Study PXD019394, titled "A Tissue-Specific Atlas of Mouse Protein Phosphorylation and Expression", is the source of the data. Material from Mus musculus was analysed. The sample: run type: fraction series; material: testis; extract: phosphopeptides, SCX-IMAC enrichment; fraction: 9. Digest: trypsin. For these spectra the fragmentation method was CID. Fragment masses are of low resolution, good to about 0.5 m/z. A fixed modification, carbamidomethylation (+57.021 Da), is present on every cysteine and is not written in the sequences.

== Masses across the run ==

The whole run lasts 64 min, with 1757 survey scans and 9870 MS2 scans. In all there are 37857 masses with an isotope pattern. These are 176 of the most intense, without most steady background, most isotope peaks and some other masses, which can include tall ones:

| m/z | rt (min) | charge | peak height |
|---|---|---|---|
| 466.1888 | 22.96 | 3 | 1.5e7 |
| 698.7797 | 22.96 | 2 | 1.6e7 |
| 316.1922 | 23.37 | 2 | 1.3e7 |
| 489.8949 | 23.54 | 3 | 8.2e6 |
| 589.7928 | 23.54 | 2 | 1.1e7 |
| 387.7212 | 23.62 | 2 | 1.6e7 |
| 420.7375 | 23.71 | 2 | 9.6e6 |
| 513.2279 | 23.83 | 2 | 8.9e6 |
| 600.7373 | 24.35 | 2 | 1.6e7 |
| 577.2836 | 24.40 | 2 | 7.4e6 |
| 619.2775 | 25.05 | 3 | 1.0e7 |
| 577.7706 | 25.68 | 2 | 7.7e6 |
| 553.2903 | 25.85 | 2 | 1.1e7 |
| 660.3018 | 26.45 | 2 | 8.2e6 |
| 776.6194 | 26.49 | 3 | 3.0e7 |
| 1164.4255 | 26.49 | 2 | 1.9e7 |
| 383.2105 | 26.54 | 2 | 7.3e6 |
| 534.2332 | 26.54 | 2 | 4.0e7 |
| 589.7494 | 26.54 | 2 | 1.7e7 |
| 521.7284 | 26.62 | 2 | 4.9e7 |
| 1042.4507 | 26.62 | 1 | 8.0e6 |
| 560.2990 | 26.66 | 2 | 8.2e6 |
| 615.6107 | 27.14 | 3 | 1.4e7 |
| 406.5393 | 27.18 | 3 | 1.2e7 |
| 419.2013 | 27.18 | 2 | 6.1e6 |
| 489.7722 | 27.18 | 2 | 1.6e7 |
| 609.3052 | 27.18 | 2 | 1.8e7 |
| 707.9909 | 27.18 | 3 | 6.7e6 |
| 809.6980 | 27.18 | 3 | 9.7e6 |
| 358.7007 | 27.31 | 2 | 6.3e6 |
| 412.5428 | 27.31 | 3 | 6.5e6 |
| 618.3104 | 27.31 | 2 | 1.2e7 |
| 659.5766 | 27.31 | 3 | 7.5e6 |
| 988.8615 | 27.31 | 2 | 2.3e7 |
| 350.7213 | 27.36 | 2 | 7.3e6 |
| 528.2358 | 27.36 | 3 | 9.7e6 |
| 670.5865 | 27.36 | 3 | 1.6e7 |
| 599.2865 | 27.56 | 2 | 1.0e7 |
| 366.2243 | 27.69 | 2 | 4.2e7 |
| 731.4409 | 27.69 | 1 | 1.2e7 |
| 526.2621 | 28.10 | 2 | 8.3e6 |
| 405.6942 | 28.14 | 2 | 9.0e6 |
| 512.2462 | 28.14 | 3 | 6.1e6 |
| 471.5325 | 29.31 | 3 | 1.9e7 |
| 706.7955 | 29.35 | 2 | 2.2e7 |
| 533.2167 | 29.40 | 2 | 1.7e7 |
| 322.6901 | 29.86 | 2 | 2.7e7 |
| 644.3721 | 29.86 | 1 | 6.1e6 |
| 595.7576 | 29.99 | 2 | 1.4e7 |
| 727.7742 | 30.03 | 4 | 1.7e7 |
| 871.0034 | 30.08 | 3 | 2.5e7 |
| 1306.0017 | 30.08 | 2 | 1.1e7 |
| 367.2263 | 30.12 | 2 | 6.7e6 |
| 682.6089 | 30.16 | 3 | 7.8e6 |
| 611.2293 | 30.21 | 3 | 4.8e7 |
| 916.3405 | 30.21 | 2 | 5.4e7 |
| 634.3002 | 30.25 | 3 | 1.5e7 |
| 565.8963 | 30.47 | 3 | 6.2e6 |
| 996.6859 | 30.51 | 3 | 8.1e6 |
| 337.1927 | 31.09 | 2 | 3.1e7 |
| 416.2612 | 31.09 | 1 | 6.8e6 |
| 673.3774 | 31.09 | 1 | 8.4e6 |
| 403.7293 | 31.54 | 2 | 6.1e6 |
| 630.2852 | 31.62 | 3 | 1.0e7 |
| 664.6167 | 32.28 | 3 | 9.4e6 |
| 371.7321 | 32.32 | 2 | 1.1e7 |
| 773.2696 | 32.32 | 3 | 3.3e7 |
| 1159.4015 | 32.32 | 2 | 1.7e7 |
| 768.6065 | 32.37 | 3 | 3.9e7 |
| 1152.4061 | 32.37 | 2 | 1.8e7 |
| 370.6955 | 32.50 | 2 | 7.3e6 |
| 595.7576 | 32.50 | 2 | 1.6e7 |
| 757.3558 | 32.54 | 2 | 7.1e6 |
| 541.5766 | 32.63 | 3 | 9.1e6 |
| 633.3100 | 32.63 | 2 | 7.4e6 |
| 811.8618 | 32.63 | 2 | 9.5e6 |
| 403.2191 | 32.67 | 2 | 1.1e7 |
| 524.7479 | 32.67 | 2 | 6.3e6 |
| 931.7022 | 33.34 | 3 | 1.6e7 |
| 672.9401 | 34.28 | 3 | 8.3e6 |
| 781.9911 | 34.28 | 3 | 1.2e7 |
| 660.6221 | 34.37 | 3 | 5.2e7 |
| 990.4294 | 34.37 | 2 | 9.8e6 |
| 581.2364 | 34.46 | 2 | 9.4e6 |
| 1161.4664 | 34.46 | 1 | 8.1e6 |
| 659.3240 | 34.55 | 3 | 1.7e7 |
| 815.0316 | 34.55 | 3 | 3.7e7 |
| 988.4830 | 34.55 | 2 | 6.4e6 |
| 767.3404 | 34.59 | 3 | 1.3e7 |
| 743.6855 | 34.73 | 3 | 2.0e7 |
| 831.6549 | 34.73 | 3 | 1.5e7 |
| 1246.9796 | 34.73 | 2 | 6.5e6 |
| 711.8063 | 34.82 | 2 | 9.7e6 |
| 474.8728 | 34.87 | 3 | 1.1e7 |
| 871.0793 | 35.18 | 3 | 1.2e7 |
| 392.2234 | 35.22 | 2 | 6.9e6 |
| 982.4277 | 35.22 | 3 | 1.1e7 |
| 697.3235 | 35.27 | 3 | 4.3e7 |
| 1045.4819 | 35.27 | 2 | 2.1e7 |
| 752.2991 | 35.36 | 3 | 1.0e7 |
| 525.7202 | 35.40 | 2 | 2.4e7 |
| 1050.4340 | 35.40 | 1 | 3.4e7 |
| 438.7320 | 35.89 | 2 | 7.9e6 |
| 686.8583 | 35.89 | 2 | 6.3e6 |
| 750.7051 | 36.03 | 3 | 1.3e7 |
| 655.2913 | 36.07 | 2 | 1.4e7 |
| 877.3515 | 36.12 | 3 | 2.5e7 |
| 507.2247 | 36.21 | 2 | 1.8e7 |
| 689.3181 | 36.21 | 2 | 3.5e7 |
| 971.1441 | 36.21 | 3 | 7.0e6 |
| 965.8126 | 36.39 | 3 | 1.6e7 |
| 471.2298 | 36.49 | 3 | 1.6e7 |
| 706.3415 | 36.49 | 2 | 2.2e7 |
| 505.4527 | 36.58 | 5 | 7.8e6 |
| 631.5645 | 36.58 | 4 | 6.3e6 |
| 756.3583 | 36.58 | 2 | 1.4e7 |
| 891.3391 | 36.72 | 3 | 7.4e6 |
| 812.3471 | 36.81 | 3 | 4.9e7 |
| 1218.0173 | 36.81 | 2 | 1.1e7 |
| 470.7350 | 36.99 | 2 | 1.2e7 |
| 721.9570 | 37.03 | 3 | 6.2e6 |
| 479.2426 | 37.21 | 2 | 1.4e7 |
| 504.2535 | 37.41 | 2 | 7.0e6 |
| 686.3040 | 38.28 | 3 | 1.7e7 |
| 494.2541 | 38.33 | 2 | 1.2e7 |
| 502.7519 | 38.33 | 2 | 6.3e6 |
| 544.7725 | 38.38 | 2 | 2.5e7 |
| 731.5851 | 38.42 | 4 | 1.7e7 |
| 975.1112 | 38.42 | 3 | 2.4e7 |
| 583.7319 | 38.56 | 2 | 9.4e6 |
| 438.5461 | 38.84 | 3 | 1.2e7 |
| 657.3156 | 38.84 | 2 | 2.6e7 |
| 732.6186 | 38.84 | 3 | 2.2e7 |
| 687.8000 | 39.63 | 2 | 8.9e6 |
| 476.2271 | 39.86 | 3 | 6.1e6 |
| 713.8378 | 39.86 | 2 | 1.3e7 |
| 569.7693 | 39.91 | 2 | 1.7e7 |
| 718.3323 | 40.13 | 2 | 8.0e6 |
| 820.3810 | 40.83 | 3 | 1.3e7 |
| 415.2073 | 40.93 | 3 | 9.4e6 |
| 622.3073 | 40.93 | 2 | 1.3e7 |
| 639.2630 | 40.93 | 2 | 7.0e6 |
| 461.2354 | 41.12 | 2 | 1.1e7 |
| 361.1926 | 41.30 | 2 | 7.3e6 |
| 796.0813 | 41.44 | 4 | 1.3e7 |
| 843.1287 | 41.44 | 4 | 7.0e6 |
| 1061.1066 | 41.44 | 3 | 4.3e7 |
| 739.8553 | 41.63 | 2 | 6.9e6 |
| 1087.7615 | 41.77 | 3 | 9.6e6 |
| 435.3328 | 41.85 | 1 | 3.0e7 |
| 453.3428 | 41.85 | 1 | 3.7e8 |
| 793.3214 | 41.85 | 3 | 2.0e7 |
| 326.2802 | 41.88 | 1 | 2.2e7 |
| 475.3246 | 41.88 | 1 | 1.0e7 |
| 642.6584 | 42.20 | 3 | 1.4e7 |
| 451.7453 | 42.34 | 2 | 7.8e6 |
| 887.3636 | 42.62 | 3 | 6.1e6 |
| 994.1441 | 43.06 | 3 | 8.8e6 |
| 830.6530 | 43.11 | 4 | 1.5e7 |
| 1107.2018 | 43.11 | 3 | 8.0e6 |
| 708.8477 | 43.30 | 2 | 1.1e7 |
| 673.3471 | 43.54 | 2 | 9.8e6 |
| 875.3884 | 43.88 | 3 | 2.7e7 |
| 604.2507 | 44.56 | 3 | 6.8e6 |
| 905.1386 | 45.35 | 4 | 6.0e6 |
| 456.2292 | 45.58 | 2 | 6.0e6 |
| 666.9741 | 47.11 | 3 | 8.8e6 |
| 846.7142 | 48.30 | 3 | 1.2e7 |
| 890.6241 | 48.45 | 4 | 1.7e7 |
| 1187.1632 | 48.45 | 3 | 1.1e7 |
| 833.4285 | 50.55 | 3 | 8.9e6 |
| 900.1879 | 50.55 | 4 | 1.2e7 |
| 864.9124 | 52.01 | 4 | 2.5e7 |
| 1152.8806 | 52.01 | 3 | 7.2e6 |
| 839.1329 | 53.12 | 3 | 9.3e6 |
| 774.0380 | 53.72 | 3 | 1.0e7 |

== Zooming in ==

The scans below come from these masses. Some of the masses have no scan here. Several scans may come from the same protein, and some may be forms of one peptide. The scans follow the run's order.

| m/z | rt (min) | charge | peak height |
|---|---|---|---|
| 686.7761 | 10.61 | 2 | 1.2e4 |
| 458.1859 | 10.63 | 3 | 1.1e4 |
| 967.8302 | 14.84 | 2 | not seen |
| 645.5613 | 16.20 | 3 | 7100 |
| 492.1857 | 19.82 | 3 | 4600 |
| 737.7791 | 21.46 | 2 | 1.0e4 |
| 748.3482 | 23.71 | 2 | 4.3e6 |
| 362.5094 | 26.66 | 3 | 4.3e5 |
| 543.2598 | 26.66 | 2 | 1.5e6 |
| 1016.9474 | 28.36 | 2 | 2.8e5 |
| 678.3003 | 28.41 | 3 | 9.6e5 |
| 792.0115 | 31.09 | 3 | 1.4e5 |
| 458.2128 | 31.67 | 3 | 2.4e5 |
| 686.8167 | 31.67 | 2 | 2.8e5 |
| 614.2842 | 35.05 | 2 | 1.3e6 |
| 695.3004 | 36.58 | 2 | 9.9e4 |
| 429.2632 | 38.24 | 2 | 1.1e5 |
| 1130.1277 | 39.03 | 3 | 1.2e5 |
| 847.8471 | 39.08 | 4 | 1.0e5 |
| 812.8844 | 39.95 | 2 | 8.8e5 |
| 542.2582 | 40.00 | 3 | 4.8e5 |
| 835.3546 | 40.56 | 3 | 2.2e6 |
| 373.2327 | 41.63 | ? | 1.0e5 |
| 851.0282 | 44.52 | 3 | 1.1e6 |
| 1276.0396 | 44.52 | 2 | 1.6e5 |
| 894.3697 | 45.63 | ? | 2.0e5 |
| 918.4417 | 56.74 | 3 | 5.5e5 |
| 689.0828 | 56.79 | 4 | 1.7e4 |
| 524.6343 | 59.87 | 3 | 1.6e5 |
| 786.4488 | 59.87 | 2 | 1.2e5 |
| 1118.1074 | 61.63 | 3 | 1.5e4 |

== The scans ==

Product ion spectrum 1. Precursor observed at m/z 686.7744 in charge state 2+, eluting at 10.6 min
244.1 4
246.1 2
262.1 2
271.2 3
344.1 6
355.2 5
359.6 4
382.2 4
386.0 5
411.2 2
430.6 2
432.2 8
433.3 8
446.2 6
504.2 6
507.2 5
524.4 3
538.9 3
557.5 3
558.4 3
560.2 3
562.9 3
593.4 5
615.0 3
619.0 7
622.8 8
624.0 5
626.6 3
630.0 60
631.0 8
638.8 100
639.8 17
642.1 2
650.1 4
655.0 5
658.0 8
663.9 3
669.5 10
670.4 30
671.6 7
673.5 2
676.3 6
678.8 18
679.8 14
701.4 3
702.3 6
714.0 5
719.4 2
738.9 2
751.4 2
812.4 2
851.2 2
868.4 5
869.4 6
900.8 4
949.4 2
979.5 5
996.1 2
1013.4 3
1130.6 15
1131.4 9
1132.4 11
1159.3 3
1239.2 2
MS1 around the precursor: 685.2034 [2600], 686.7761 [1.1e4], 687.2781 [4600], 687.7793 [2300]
Top hit: TCDEGSS(ph)PSKPK
Match probability: 0.70
Other contenders: TCDEGSSPS(ph)KPK (0.15)
The site of the modification is ambiguous.
Source protein: NK-tumor recognition protein (Nktr, P30415)
Ions assigned (best match):
- y3-NH3, 355.2
- b6, 650.1
- y10-H3PO4, 1013.4
- b2, 262.1

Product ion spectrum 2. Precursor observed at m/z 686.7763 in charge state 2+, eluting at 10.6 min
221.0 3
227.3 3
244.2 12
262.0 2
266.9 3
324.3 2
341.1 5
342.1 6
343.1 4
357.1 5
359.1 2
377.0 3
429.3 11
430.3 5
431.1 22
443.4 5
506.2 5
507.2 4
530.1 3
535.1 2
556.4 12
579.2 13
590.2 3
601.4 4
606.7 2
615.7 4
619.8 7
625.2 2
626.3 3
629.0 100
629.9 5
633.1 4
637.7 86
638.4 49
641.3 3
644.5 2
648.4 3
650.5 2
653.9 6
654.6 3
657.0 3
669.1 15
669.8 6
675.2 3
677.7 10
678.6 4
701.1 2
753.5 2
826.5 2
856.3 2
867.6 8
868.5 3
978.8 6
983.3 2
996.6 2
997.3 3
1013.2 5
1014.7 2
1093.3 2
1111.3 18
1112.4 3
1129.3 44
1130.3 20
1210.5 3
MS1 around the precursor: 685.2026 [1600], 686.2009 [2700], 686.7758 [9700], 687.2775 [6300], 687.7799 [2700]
Top hit: TCDEGSS(ph)PSKPK
Match probability: 0.90
Other contenders: TCDEGSSPS(ph)KPK (0.05)
The site of the modification is ambiguous.
Source protein: NK-tumor recognition protein (Nktr, P30415)
Ions assigned (best match):
- precursor-H3PO4++, 637.7
- b10, 1129.3
- b10 isotope, 1130.3
- y10 or b10-H2O, 1111.3
- y2, 244.2
- y5, 556.4
- precursor-H2O++, 677.7
- y8, 867.6
- b4, 506.2
- b3, 377.0
- y8 isotope, 868.5
- y9, 996.6
- b2, 262.0
- b9-H2O, 983.3
- b3-H2O, 359.1

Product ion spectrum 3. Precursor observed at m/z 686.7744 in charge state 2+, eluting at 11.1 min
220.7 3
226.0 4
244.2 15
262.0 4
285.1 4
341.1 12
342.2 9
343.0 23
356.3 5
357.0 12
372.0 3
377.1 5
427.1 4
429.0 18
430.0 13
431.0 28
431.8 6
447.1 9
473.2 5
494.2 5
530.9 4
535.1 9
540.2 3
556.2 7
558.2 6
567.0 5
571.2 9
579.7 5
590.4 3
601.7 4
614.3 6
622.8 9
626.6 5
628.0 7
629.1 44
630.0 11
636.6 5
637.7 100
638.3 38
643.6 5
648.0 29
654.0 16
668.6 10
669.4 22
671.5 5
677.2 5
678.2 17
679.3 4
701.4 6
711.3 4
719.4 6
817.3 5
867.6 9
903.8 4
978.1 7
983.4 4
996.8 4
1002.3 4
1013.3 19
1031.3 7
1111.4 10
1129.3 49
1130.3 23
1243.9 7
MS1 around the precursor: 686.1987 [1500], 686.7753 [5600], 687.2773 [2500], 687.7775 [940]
The same precursor as scan 2. A modification may sit on another residue here, which would move the fragments between the two sites. Shared peaks include scan 2's b2, b3, b10, y2 and y8.
Top hit: TCDEGS(ph)SPSKPK
Match probability: 0.55
Other contenders: TCDEGSS(ph)PSKPK (0.35)
The site of the modification is ambiguous.
Source protein: NK-tumor recognition protein (Nktr, P30415)
Ions assigned (best match):
- precursor-H3PO4++, 637.7
- b10, 1129.3
- b10 isotope, 1130.3
- y10-H3PO4, 1013.3
- y2, 244.2
- y7-H3PO4++, 357.0
- y10, 1111.4
- a5, 535.1
- y8, 867.6
- b10-H3PO4, 1031.3
- b7, 817.3
- b3, 377.1
- b2, 262.0
- b9-H2O, 983.4

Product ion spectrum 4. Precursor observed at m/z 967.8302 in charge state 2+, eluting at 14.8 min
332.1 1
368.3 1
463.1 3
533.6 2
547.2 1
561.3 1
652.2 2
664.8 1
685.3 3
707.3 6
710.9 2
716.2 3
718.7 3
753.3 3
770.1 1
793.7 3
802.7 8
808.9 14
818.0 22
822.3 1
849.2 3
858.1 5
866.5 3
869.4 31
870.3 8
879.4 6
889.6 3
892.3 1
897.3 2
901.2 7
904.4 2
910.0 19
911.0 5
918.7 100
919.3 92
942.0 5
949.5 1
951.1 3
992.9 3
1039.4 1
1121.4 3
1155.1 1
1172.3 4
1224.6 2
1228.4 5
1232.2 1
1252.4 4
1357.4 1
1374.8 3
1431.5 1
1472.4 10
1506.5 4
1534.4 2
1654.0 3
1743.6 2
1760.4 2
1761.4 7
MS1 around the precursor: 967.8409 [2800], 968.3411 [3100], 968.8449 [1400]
Top hit: SDES(ph)GEEKNGDEDCQR
Match probability: 0.90
Source protein: La-related protein 1 (Larp1, Q6ZQ58)
Ions assigned:
- precursor-H3PO4++, 918.7
- y14-H3PO4++, 818.0
- b13, 1472.4
- y5, 707.3
- y7, 879.4
- b11, 1228.4
- y3, 463.1
- y12++, 718.7
- y9, 1121.4
- b6, 685.3
- b7-H3PO4, 716.2
- y13-H3PO4++, 753.3
- b14-H3PO4, 1534.4
- b15, 1760.4
- y6, 822.3
- b3, 332.1
- b12, 1357.4

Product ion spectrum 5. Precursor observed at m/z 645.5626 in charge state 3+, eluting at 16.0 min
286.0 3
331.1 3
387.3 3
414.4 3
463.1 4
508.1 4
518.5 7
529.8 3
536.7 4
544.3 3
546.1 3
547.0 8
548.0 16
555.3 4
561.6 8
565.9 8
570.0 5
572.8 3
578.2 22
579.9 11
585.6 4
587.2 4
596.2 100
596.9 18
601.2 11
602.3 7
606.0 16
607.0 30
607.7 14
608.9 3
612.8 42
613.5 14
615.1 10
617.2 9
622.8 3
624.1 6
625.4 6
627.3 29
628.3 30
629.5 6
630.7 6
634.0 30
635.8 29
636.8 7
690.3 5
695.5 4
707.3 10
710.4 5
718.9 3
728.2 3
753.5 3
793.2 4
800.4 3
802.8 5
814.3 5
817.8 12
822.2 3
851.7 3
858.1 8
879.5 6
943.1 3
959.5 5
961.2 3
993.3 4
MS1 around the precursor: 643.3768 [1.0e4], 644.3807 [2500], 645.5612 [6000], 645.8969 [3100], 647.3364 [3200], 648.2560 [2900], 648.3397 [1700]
Same neutral mass as scan 4, in a different charge state. Shared peaks include scan 4's y5, y6, y7 and y12++.
Top hit: SDES(ph)GEEKNGDEDCQR
Match probability: 0.90
Other contenders: S(ph)DESGEEKNGDEDCQR (0.10)
The site of the modification is ambiguous.
Source protein: La-related protein 1 (Larp1, Q6ZQ58)
Ions assigned (best match):
- precursor-H3PO4+++, 612.8
- y4, 578.2
- b11-H2O++, 606.0
- y14-H3PO4++, 817.8
- b11++, 615.1
- y5, 707.3
- b11-H3PO4++, 565.9
- y7, 879.5
- b7, 814.3
- b6-H3PO4, 587.2
- y8, 993.3
- y13-H3PO4++, 753.5
- y12++, 718.9
- y6, 822.2

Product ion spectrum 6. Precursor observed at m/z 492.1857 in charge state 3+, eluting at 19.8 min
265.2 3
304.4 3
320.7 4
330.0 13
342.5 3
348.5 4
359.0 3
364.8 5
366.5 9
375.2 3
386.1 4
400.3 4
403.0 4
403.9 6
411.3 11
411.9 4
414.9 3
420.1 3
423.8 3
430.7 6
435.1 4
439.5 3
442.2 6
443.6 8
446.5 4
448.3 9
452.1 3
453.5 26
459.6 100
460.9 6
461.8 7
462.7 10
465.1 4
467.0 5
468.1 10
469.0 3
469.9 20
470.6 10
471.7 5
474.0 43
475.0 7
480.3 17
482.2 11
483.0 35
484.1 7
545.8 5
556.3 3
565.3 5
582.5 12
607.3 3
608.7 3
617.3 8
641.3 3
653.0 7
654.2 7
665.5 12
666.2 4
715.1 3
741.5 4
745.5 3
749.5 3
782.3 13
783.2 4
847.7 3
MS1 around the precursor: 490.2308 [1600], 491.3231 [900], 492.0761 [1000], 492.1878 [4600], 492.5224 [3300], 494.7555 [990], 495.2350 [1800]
Top hit: S(ph)GSGEMTSEGSHTK
Match probability: 0.60
Other contenders: SGS(ph)GEMTSEGSHTK (0.25)
The site of the modification is ambiguous.
Source protein: Bridge-like lipid transfer protein family member 3B (Bltp3b, A2RSJ4)
Ions assigned (best match):
- precursor-H3PO4+++, 459.6
- b9++, 474.0
- b10-H3PO4++, 453.5
- y6++, 330.0
- y11++, 582.5
- b12-H3PO4++, 565.3

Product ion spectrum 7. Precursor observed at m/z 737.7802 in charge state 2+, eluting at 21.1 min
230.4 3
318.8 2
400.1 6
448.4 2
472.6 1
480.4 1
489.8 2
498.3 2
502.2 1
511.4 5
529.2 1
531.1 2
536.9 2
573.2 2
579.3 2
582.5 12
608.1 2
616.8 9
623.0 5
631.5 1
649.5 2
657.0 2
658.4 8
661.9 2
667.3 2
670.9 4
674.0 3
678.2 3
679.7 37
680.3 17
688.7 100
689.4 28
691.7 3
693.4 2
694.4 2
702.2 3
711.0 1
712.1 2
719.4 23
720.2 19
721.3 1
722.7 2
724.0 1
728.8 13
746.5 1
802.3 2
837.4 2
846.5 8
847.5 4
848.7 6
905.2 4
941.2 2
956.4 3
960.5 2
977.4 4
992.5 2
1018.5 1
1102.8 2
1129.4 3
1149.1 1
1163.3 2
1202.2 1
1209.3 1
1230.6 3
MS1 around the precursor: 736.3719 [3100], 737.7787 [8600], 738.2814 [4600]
Top hit: SGS(ph)GEMTSEGSHTK
Match probability: 0.95
Source protein: Bridge-like lipid transfer protein family member 3B (Bltp3b, A2RSJ4)
Ions assigned:
- precursor-H3PO4++, 688.7
- b8-H3PO4, 719.4
- precursor-H2O++, 728.8
- y11++, 582.5
- y12-H3PO4++, 616.8
- y8, 846.5
- y6, 658.4
- b5-H3PO4, 400.1
- y5-H2O, 511.4
- b10-H3PO4, 905.2
- y9, 977.4
- y8 isotope, 847.5
- b13-H3PO4, 1230.6
- a7, 702.2
- b12-H3PO4, 1129.4
- y2-H2O, 230.4
- y13++, 694.4
- b5, 498.3
- b11-H3PO4, 992.5

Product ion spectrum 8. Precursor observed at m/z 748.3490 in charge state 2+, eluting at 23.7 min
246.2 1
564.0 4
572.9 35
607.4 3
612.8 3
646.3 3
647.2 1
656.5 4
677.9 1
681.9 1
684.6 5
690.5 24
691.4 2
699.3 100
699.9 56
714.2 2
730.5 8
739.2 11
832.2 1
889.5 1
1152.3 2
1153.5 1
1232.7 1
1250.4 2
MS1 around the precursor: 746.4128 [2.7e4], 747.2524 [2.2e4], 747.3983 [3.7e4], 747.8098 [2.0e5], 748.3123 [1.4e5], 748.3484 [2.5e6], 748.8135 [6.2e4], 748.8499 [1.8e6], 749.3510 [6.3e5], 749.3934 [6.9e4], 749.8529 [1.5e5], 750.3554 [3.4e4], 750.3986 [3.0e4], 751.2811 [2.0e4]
Top hit: LAS(ph)PGTSRPSSEAR
Match probability: 0.80
Other contenders: LASPGTS(ph)RPSSEAR (0.10); LASPGT(ph)SRPSSEAR (0.05)
The site of the modification is ambiguous.
Source protein: Thioredoxin reductase 3 (Txnrd3, Q99MD6)
Ions assigned (best match):
- precursor-H3PO4++, 699.3
- y11++, 572.9
- precursor-H2O++, 739.2
- y11-H2O++, 564.0
- y12++, 656.5
- y6, 646.3
- b13-H3PO4++, 612.8
- b12-H3PO4, 1152.3
- y2, 246.2
- b12-H3PO4 isotope, 1153.5
- y6 isotope, 647.2

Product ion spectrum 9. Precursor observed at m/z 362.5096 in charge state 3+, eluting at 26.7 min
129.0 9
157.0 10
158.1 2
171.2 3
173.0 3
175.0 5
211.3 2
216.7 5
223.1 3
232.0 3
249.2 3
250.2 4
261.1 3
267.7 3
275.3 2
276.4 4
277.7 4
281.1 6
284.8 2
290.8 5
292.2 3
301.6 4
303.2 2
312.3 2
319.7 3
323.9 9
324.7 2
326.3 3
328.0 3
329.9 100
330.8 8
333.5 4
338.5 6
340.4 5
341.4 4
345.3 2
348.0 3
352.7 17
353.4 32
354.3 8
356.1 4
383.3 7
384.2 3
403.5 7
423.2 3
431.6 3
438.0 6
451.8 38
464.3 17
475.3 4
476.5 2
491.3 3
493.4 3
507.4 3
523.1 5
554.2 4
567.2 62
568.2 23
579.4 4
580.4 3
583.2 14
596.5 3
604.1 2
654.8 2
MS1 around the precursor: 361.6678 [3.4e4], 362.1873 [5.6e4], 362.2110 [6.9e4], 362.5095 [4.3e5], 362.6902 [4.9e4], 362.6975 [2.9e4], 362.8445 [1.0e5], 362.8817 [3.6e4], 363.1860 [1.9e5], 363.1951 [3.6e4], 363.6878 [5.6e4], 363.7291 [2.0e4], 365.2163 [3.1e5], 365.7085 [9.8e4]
Top hit: LS(ph)PEPVAHR
Match probability: 0.99
Source protein: Smad nuclear-interacting protein 1 (Snip1, Q8BIZ6)
Ions assigned:
- precursor-H3PO4+++, 329.9
- y1-H2O or y2++, 157.0
- y3, 383.3
- b2, 281.1
- y1, 175.0
- y5, 579.4
- y3 isotope, 384.2

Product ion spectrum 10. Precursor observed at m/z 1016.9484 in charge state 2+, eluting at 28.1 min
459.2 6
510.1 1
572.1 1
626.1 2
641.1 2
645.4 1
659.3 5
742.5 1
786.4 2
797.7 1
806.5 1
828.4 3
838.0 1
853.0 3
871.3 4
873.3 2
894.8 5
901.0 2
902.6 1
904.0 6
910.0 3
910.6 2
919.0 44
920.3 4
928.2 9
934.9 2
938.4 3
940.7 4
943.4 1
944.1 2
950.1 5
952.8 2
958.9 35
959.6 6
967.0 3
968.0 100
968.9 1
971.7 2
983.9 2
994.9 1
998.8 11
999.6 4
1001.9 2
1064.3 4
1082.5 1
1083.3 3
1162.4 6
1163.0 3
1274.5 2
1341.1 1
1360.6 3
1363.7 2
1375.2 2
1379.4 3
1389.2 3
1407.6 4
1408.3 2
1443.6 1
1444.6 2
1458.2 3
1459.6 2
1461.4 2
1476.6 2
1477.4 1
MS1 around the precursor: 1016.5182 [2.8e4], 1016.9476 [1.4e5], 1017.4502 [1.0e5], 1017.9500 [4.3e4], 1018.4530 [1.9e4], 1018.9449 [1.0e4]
Top hit: TEEVLSPDGS(ph)PSKS(ph)PSKK
Match probability: 0.60
Other contenders: TEEVLSPDGS(ph)PSKSPS(ph)KK (0.25); TEEVLSPDGSPS(ph)KS(ph)PSKK (0.05)
The site of the modification is ambiguous.
Source protein: Gamma-adducin (Add3, Q9QYB5)
Ions assigned (best match):
- precursor-H3PO4++, 968.0
- b9, 928.2
- y10, 1162.4
- b17-H3PO4++, 894.8
- b6, 659.3
- y10-H3PO4, 1064.3
- b8, 871.3
- b13, 1407.6
- y8-H2O, 920.3
- y8, 938.4
- y16-H3PO4++, 853.0
- y13-H3PO4, 1363.7
- y13, 1461.4
- y5, 626.1

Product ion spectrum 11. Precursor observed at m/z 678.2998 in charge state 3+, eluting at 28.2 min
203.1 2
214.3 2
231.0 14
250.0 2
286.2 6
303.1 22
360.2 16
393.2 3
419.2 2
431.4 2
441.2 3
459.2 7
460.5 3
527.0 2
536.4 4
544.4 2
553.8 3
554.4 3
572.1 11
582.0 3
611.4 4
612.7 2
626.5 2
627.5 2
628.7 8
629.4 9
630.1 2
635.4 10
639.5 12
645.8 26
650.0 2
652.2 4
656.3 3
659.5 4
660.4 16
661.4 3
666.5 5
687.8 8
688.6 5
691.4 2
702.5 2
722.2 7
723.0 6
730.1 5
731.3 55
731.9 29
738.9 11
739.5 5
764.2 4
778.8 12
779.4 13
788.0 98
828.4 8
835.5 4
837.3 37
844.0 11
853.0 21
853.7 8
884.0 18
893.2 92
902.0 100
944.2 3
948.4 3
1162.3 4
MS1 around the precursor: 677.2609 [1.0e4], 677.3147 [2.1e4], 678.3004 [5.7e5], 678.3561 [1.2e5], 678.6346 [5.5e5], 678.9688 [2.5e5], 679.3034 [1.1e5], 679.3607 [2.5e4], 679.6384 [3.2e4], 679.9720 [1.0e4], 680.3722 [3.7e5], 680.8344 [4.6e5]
Top hit: TEEVLSPDGS(ph)PSKS(ph)PSKK
Match probability: 0.45
Other contenders: TEEVLSPDGS(ph)PSKSPS(ph)KK (0.25); TEEVLSPDGSPS(ph)KS(ph)PSKK (0.15); TEEVLSPDGSPSKS(ph)PS(ph)KK (0.05)
The site of the modification is ambiguous.
Source protein: Gamma-adducin (Add3, Q9QYB5)
Ions assigned (best match):
- y16++, 902.0
- y14++ or b14++, 788.0
- y13++, 731.3
- y15++, 837.3
- precursor-H3PO4+++, 645.8
- y16-H3PO4++, 853.0
- b3, 360.2
- b2, 231.0
- y11++, 639.5
- b14-H2O++ or y14-H2O++, 778.8
- b14-H3PO4++ or y14-H3PO4++, 738.9
- b5, 572.1
- y12++, 687.8
- y10, 1162.3
- y6-H3PO4, 656.3
- a2, 203.1

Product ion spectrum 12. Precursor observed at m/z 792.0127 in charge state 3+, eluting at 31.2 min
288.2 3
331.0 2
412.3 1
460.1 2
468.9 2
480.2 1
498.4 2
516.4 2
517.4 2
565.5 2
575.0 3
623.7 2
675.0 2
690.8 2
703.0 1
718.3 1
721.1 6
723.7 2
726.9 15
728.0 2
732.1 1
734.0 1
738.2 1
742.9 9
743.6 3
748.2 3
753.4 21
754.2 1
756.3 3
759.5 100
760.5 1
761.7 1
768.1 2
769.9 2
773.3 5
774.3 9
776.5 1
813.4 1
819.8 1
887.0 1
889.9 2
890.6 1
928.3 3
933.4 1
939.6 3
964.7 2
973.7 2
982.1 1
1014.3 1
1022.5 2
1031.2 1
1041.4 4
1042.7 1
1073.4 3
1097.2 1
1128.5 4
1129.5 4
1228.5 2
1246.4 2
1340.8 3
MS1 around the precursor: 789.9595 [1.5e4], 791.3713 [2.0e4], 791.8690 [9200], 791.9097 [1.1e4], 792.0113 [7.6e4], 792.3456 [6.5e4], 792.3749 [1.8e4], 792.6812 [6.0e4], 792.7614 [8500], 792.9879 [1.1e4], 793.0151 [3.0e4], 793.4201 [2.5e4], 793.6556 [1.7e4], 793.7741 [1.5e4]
Top hit: SPERTEEVLSPDGS(ph)PSKS(ph)PSK
Match probability: 0.50
Other contenders: SPERTEEVLSPDGSPS(ph)KS(ph)PSK (0.30); SPERTEEVLSPDGSPSKS(ph)PS(ph)K (0.05)
The site of the modification is ambiguous.
Source protein: Gamma-adducin (Add3, Q9QYB5)
Ions assigned (best match):
- precursor-H3PO4+++, 759.5
- b14-NH3++ or b14-H2O++, 774.3
- y14++, 773.3
- b9, 1041.4
- b10, 1128.5
- b8, 928.3
- y11, 1246.4
- y11++, 623.7

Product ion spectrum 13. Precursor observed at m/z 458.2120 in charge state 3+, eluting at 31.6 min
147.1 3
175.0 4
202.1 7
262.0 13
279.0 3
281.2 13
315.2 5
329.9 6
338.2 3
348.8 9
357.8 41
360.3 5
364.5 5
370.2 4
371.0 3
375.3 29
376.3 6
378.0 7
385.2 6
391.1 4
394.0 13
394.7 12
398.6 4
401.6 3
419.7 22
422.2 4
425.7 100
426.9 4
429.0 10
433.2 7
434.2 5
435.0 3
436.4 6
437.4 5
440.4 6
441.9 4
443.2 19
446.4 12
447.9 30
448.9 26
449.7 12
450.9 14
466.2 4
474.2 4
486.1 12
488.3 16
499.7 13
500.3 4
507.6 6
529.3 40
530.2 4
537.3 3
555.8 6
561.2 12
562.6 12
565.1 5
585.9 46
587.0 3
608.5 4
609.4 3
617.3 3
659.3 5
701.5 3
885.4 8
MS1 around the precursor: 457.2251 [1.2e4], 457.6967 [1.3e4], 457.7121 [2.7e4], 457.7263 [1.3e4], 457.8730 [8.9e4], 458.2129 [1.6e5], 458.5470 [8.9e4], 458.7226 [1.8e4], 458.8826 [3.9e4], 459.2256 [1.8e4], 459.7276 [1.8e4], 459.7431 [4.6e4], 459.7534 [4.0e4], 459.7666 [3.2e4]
Top hit: (pyro)-QHKDS(ph)PEILSR
Match probability: 0.99
Source protein: Alsin (Als2, Q920R0)
Ions assigned:
- precursor-H3PO4+++, 425.7
- y6++, 357.8
- y3, 375.3
- b7++, 443.2
- y4, 488.3
- b8-H3PO4++, 450.9
- b5-H3PO4++, 281.2
- y2, 262.0
- b7-H3PO4++, 394.0
- b8++, 499.7
- y9++, 562.6
- b5-H3PO4, 561.2
- y6-H2O++, 348.8
- b7, 885.4
- b6-H3PO4++, 329.9
- y3 isotope, 376.3
- b9-H3PO4++, 507.6
- b5, 659.3
- y1, 175.0
- b4-H2O, 474.2
- y5, 617.3

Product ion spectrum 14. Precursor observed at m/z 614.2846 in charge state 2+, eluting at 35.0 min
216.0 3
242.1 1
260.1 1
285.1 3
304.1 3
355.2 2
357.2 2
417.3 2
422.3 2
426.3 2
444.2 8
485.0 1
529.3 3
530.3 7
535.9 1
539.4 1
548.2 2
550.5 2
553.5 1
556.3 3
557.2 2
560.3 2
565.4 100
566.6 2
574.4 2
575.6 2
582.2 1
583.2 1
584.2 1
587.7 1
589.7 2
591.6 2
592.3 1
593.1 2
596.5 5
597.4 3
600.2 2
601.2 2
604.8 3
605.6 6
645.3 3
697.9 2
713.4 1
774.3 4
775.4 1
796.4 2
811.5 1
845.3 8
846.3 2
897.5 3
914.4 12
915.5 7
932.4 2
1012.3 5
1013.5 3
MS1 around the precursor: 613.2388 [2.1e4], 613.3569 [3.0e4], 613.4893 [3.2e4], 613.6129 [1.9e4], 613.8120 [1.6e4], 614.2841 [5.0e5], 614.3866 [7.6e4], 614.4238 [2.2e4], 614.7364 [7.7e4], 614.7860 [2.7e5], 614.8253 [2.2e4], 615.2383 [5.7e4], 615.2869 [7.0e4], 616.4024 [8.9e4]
Top hit: SKS(ph)AEDLLER
Match probability: 0.80
Other contenders: S(ph)KSAEDLLER (0.20)
The site of the modification is ambiguous.
Source protein: Protein Shroom3 (Shroom3, Q9QXN0)
Ions assigned (best match):
- precursor-H3PO4++, 565.4
- y8-H3PO4, 914.4
- y7, 845.3
- y8-H3PO4 isotope, 915.5
- y4, 530.3
- y8, 1012.3
- y6, 774.3
- y8 isotope, 1013.5
- b3-H3PO4, 285.1
- y2, 304.1
- b2, 216.0
- y5, 645.3
- b6-H3PO4, 600.2
- y3, 417.3
- y7 isotope, 846.3
- y6 isotope, 775.4
- b7-H3PO4, 713.4

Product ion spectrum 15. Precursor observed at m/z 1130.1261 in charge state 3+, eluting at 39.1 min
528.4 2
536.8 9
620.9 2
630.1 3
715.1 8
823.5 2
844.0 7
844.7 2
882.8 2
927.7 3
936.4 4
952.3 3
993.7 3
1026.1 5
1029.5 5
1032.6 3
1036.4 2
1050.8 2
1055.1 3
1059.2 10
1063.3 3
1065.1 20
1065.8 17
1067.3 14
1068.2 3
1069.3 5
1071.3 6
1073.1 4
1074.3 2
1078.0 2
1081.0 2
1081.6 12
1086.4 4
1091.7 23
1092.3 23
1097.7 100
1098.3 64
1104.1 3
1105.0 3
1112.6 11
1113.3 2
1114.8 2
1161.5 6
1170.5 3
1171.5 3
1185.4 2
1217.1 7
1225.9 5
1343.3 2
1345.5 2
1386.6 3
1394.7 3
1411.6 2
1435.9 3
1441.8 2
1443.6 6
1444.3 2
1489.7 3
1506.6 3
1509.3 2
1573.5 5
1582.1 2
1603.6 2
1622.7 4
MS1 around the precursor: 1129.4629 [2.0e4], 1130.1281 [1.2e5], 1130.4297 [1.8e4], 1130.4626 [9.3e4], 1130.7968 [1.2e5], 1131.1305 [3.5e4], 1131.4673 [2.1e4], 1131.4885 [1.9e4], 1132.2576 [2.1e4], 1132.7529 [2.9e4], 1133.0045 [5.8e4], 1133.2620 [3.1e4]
Top hit: ALSVHSDIEDS(ph)GES(ph)DEEGLADGRQNNPCVK
Match probability: 0.85
Source protein: Zinc finger protein 40 (Hivep1, Q03172)
Ions assigned:
- precursor-H3PO4+++, 1097.7
- b20-H2O++, 1092.3
- b19++, 1065.8
- b10, 1067.3
- b29+++, 1081.6
- y20-H3PO4++, 1112.6
- y9++, 536.8
- y13++, 715.1
- y20++, 1161.5
- b25++, 1386.6
- b10 isotope, 1068.2
- b26-H3PO4++, 1394.7
- b14-H3PO4, 1489.7
- b9, 952.3
- b8, 823.5

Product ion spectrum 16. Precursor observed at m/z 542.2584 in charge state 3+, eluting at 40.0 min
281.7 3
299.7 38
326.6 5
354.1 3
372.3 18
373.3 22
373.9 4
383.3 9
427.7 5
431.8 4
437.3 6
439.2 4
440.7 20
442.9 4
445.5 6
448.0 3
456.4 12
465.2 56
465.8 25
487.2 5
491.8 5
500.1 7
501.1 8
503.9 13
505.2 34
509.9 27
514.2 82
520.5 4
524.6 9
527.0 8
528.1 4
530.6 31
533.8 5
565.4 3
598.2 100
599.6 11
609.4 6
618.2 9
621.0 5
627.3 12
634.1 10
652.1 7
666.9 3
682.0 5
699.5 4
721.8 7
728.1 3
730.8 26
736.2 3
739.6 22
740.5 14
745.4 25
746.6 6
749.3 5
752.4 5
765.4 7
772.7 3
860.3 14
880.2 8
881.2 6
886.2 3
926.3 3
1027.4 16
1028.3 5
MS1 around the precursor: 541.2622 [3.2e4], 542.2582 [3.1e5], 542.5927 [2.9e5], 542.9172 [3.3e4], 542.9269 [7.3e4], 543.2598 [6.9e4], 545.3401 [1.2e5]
Top hit: KTS(ph)PASLDFPEPQK
Match probability: 0.85
Other contenders: KT(ph)SPASLDFPEPQK (0.15)
The site of the modification is ambiguous.
Source protein: Chromosome alignment-maintaining phosphoprotein 1 (Champ1, Q8K327)
Ions assigned (best match):
- y5, 598.2
- b9++, 514.2
- b9-H3PO4++, 465.2
- y5++, 299.7
- b9-H2O++, 505.2
- y9++, 530.6
- precursor-H3PO4+++, 509.9
- b13-H2O++, 730.8
- y6, 745.4
- y6++, 373.3
- b8++, 440.7
- y3, 372.3
- b9, 1027.4
- y7, 860.3
- b11++ or b12-H3PO4++, 627.3
- b6-H2O, 634.1
- b11-H2O++, 618.2
- b7++, 383.3
- y4, 501.1
- b8, 880.2
- b7, 765.4
- b8 isotope, 881.2
- y8++, 487.2
- b9 isotope, 1028.3

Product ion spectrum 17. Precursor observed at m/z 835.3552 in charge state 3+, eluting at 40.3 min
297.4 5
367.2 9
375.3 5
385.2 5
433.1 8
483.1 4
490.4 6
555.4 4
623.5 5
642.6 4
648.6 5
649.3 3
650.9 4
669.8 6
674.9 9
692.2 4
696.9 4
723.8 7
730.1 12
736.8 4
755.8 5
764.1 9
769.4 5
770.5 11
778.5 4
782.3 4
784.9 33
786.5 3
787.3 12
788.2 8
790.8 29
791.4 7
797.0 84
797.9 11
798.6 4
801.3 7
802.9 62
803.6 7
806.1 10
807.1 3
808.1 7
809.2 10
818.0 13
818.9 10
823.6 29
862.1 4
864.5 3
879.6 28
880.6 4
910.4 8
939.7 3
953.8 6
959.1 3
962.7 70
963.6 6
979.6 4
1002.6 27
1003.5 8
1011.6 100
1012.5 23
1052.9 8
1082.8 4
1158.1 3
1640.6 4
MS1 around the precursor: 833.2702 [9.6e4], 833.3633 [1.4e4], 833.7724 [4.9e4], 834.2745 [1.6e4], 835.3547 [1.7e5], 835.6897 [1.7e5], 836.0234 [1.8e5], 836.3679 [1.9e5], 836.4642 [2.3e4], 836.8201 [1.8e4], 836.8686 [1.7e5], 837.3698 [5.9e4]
Top hit: LSTT(ph)PS(ph)PTNSLHEDGVDDFRR
Match probability: 0.45
Other contenders: LS(ph)TTPS(ph)PTNSLHEDGVDDFRR (0.30); LST(ph)TPS(ph)PTNSLHEDGVDDFRR (0.10)
The site of the modification is ambiguous.
Source protein: TOX high mobility group box family member 4 (Tox4, Q8BU11)
Ions assigned (best match):
- y17++, 1011.6
- y16++ or y17-H3PO4++, 962.7
- precursor-H3PO4+++, 802.9
- y15++, 879.6
- y17-H2O++, 1002.6
- y17+++, 674.9
- y7++, 433.1
- y18-H3PO4++, 1052.9
- y8++, 490.4
- b4-H3PO4, 385.2
- y10++, 623.5
- b14, 1640.6
- b4, 483.1
- y8, 979.6
- b6-H3PO4, 649.3
- y7, 864.5

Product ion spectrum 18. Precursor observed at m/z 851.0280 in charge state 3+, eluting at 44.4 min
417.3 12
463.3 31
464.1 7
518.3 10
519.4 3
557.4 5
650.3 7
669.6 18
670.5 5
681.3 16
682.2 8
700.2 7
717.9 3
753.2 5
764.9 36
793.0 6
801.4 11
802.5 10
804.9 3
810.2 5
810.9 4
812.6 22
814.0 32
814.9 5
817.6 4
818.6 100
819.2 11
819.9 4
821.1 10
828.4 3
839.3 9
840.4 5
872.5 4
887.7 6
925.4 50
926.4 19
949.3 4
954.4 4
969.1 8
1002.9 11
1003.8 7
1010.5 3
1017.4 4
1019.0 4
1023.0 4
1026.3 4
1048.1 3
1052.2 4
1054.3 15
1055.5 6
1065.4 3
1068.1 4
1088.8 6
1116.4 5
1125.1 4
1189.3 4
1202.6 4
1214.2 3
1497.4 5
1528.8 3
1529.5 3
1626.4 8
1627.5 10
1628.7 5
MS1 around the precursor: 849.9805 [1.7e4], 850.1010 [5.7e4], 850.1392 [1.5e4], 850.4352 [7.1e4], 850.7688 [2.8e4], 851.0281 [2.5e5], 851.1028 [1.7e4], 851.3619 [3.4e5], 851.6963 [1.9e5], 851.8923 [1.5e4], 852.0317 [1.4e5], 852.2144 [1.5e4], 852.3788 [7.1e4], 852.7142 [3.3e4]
Top hit: LKSVEDEMDS(ph)PGEEPFYTGQGR
Match probability: 0.98
Source protein: Nuclear factor 1 A-type (Nfia, Q02780)
Ions assigned:
- precursor-H3PO4+++, 818.6
- y8, 925.4
- b14-H3PO4++, 764.9
- b14++, 814.0
- y8++, 463.3
- y8 isotope, 926.4
- y12++, 669.6
- y6, 681.3
- y9 or y18-NH3++, 1054.3
- y4, 417.3
- b7, 801.4
- y5, 518.3
- y6 isotope, 682.2
- b13-H3PO4++, 700.2
- b5, 557.4
- b10-H3PO4, 1116.4
- b18-H3PO4++, 1019.0
- b17++, 1017.4
- b18++, 1068.1
- y7, 828.4
- y5 isotope, 519.4

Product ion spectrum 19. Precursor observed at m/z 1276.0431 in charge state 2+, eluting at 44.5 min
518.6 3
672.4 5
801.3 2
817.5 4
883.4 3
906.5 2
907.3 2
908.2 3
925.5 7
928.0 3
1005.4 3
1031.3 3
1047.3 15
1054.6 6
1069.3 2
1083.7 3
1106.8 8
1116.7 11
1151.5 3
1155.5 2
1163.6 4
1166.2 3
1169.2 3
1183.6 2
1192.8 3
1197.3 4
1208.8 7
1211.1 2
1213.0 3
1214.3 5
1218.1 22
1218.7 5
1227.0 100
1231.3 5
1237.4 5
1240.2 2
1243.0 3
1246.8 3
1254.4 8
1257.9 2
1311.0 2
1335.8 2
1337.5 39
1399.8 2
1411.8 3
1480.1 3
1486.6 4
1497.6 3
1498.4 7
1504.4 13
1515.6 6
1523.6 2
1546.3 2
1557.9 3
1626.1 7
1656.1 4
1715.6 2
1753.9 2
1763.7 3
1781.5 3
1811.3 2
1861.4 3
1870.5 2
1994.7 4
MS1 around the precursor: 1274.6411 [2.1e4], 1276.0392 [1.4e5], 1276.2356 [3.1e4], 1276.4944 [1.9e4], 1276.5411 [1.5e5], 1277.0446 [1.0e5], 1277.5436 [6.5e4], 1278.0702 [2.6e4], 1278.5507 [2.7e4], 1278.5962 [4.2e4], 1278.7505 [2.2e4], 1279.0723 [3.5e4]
Top hit: LKSVEDEMDS(ph)PGEEPFYTGQGR
Match probability: 0.99
Source protein: Nuclear factor 1 A-type (Nfia, Q02780)
Ions assigned:
- precursor-H3PO4++, 1227.0
- y12, 1337.5
- b9, 1047.3
- y13, 1504.4
- b10-H3PO4, 1116.7
- y8, 925.5
- y9, 1054.6
- b6, 672.4
- b10, 1214.3
- b10-NH3, 1197.3
- y13-H2O, 1486.6
- y17, 1994.7
- b13, 1497.6
- y16-H3PO4, 1781.5
- y20++, 1155.5
- y8-H2O, 907.3
- b7, 801.3
- y10, 1183.6

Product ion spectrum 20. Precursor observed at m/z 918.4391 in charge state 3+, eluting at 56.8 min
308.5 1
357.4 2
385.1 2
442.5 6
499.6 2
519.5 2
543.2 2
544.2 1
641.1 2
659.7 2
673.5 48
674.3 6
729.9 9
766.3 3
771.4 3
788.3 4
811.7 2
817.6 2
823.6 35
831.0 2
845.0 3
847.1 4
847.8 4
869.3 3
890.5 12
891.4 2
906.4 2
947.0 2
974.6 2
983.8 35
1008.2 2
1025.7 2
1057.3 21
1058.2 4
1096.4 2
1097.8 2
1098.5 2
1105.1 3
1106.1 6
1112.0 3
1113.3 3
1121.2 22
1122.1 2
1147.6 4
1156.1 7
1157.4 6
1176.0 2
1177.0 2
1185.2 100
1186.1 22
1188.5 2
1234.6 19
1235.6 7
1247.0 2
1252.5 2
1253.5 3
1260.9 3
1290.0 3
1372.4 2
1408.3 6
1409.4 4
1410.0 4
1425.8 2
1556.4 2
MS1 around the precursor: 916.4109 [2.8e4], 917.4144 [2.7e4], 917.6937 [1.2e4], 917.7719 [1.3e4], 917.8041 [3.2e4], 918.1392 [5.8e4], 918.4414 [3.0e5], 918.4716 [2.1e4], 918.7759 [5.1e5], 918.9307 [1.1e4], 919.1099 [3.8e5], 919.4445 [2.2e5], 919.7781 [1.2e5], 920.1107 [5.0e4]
Top hit: DGLVGAQFWSAYIPCQTQDRDAVR
Match probability: 0.99
Source protein: Dipeptidase 3 (Dpep3, Q9DA79)
Ions assigned:
- y20++, 1185.2
- y11++, 673.5
- y21+++, 823.6
- y16++, 983.8
- y18++, 1121.2
- y17++, 1057.3
- y21++, 1234.6
- y15++, 890.5
- y12++, 729.9
- y14++, 847.1
- b8, 788.3
- b23++, 1290.0
- y18-H2O++, 1112.0
- b4, 385.1
- y20-H2O++, 1176.0

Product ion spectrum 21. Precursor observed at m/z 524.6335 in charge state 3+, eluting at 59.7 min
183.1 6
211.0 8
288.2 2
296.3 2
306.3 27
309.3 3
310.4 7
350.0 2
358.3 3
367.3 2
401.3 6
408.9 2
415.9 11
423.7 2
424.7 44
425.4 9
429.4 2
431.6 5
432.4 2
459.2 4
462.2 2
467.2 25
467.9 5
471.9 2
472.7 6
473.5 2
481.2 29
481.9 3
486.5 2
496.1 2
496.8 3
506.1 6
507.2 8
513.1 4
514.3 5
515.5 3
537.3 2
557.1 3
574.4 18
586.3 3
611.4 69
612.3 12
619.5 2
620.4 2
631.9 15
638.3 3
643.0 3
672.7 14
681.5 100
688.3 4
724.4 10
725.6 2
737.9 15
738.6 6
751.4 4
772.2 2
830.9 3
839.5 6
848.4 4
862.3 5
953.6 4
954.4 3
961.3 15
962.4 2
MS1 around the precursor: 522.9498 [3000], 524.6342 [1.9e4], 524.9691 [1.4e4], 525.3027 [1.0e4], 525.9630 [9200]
Top hit: PLVDGHNDLPLLLR
Match probability: 0.99
Source protein: Dipeptidase 3 (Dpep3, Q9DA79)
Ions assigned:
- y12++, 681.5
- y5, 611.4
- b8++, 424.7
- b9++, 481.2
- y5++, 306.3
- y10++, 574.4
- y11++, 631.9
- y13++, 737.9
- b9, 961.3
- y12-H2O++ or y12-NH3++, 672.7
- y5 isotope, 612.3
- y6, 724.4
- b2, 211.0
- y3, 401.3
- y7, 839.5
- a2, 183.1
- y4, 514.3
- b8, 848.4
- y8, 953.6
- b11++, 586.3
- b12++, 643.0
- y8 isotope, 954.4
- b7++, 367.3
- b9 isotope, 962.4

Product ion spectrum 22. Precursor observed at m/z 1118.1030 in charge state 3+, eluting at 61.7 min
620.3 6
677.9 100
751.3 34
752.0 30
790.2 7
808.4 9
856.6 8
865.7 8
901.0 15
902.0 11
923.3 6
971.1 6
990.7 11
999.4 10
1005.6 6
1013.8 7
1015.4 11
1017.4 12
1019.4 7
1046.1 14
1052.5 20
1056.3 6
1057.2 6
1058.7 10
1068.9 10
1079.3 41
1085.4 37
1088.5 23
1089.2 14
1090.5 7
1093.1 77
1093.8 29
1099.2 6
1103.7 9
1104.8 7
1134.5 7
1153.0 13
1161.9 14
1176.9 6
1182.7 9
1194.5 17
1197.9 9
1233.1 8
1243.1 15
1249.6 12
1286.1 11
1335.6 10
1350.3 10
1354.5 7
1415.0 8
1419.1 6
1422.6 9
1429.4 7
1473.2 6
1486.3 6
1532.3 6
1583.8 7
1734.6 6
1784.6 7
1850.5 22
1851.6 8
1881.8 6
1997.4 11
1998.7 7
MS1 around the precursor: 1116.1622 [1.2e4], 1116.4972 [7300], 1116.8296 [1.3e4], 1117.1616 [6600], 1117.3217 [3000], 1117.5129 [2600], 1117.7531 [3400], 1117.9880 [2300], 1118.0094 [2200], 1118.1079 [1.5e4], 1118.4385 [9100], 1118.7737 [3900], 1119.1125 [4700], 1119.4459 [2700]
Top hit: GNVETS(ph)S(ph)EDEDDLADLFPEEPGFEHAWR at M+1
Match probability: 0.30
Other contenders: GNVET(ph)S(ph)SEDEDDLADLFPEEPGFEHAWR at M+1 (0.25); GNVET(ph)SS(ph)EDEDDLADLFPEEPGFEHAWR at M+1 (0.20); GN(deam)VET(ph)SS(ph)EDEDDLADLFPEEPGFEHAWR (0.15)
Source protein: ESF1 homolog (Esf1, Q3V1V3)
Ions assigned (best match):
- y11++, 677.9
- b9, 1079.3
- precursor-H3PO4+++, 1085.4
- y12++, 751.3
- b16, 1850.5
- y20++, 1194.5
- y15++, 901.0
- b17, 1997.4
- y17++, 1015.4
- y8 or b17++, 999.4
- y14++, 865.7
- b16 isotope, 1851.6
- y11, 1354.5

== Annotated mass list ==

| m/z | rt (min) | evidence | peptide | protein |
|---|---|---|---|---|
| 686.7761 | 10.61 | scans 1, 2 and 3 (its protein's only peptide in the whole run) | TCDEGSS(ph)PSKPK (site uncertain) | Nktr (rests on one peptide) |
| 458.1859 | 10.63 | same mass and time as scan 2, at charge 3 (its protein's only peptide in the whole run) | TCDEGSS(ph)PSKPK (site uncertain) | Nktr (rests on one peptide) |
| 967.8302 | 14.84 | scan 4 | SDES(ph)GEEKNGDEDCQR | Larp1 |
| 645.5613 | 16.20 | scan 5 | SDES(ph)GEEKNGDEDCQR (site uncertain) | Larp1 |
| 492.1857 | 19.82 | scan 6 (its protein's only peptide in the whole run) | S(ph)GSGEMTSEGSHTK (site uncertain) | Bltp3b (rests on one peptide) |
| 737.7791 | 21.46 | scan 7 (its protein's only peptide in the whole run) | SGS(ph)GEMTSEGSHTK | Bltp3b (rests on one peptide) |
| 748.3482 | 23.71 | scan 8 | LAS(ph)PGTSRPSSEAR (site uncertain) | Txnrd3 |
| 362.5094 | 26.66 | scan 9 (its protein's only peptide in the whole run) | LS(ph)PEPVAHR | Snip1 (rests on one peptide) |
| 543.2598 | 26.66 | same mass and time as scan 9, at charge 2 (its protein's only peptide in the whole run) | LS(ph)PEPVAHR | Snip1 (rests on one peptide) |
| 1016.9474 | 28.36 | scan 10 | TEEVLSPDGS(ph)PSKS(ph)PSKK (site uncertain) | Add3 |
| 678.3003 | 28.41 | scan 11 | TEEVLSPDGS(ph)PSKS(ph)PSKK (site uncertain) | Add3 |
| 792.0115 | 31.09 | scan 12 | SPERTEEVLSPDGS(ph)PSKS(ph)PSK (site uncertain) | Add3 |
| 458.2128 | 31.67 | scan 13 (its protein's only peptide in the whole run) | (pyro)-QHKDS(ph)PEILSR | Als2 (rests on one peptide) |
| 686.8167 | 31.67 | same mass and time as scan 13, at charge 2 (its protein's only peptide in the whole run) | (pyro)-QHKDS(ph)PEILSR | Als2 (rests on one peptide) |
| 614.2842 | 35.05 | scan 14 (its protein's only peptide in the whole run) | SKS(ph)AEDLLER (site uncertain) | Shroom3 (rests on one peptide) |
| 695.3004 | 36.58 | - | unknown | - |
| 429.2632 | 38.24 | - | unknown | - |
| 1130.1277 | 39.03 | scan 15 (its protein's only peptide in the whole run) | ALSVHSDIEDS(ph)GES(ph)DEEGLADGRQNNPCVK | Hivep1 (rests on one peptide) |
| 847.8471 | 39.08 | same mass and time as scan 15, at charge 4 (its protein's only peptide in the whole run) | ALSVHSDIEDS(ph)GES(ph)DEEGLADGRQNNPCVK | Hivep1 (rests on one peptide) |
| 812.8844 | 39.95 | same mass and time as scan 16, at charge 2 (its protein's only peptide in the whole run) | KTS(ph)PASLDFPEPQK (site uncertain) | Champ1 (rests on one peptide) |
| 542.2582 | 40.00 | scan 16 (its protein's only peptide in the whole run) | KTS(ph)PASLDFPEPQK (site uncertain) | Champ1 (rests on one peptide) |
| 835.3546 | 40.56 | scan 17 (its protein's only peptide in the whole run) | LSTT(ph)PS(ph)PTNSLHEDGVDDFRR (site uncertain) | Tox4 (rests on one peptide) |
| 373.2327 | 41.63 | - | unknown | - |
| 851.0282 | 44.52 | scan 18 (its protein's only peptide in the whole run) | LKSVEDEMDS(ph)PGEEPFYTGQGR | Nfia (rests on one peptide) |
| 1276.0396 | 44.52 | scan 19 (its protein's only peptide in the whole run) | LKSVEDEMDS(ph)PGEEPFYTGQGR | Nfia (rests on one peptide) |
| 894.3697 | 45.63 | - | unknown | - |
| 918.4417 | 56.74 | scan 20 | DGLVGAQFWSAYIPCQTQDRDAVR | Dpep3 |
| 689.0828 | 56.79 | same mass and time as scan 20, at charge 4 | DGLVGAQFWSAYIPCQTQDRDAVR | Dpep3 |
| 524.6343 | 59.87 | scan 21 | PLVDGHNDLPLLLR | Dpep3 |
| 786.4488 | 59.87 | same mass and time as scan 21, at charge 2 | PLVDGHNDLPLLLR | Dpep3 |
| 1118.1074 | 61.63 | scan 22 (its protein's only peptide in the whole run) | GNVETS(ph)S(ph)EDEDDLADLFPEEPGFEHAWR at M+1 (modification uncertain) | Esf1 (rests on one peptide) |

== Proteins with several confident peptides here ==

- Scans 10, 11 and 12: 2 peptides of Gamma-adducin (Add3, Q9QYB5). These scans cover residues 664-685 of its 706 residues.
- Scans 20 and 21: 2 peptides of Dipeptidase 3 (Dpep3, Q9DA79). These scans cover residues 89-102 and 129-152 of its 493 residues.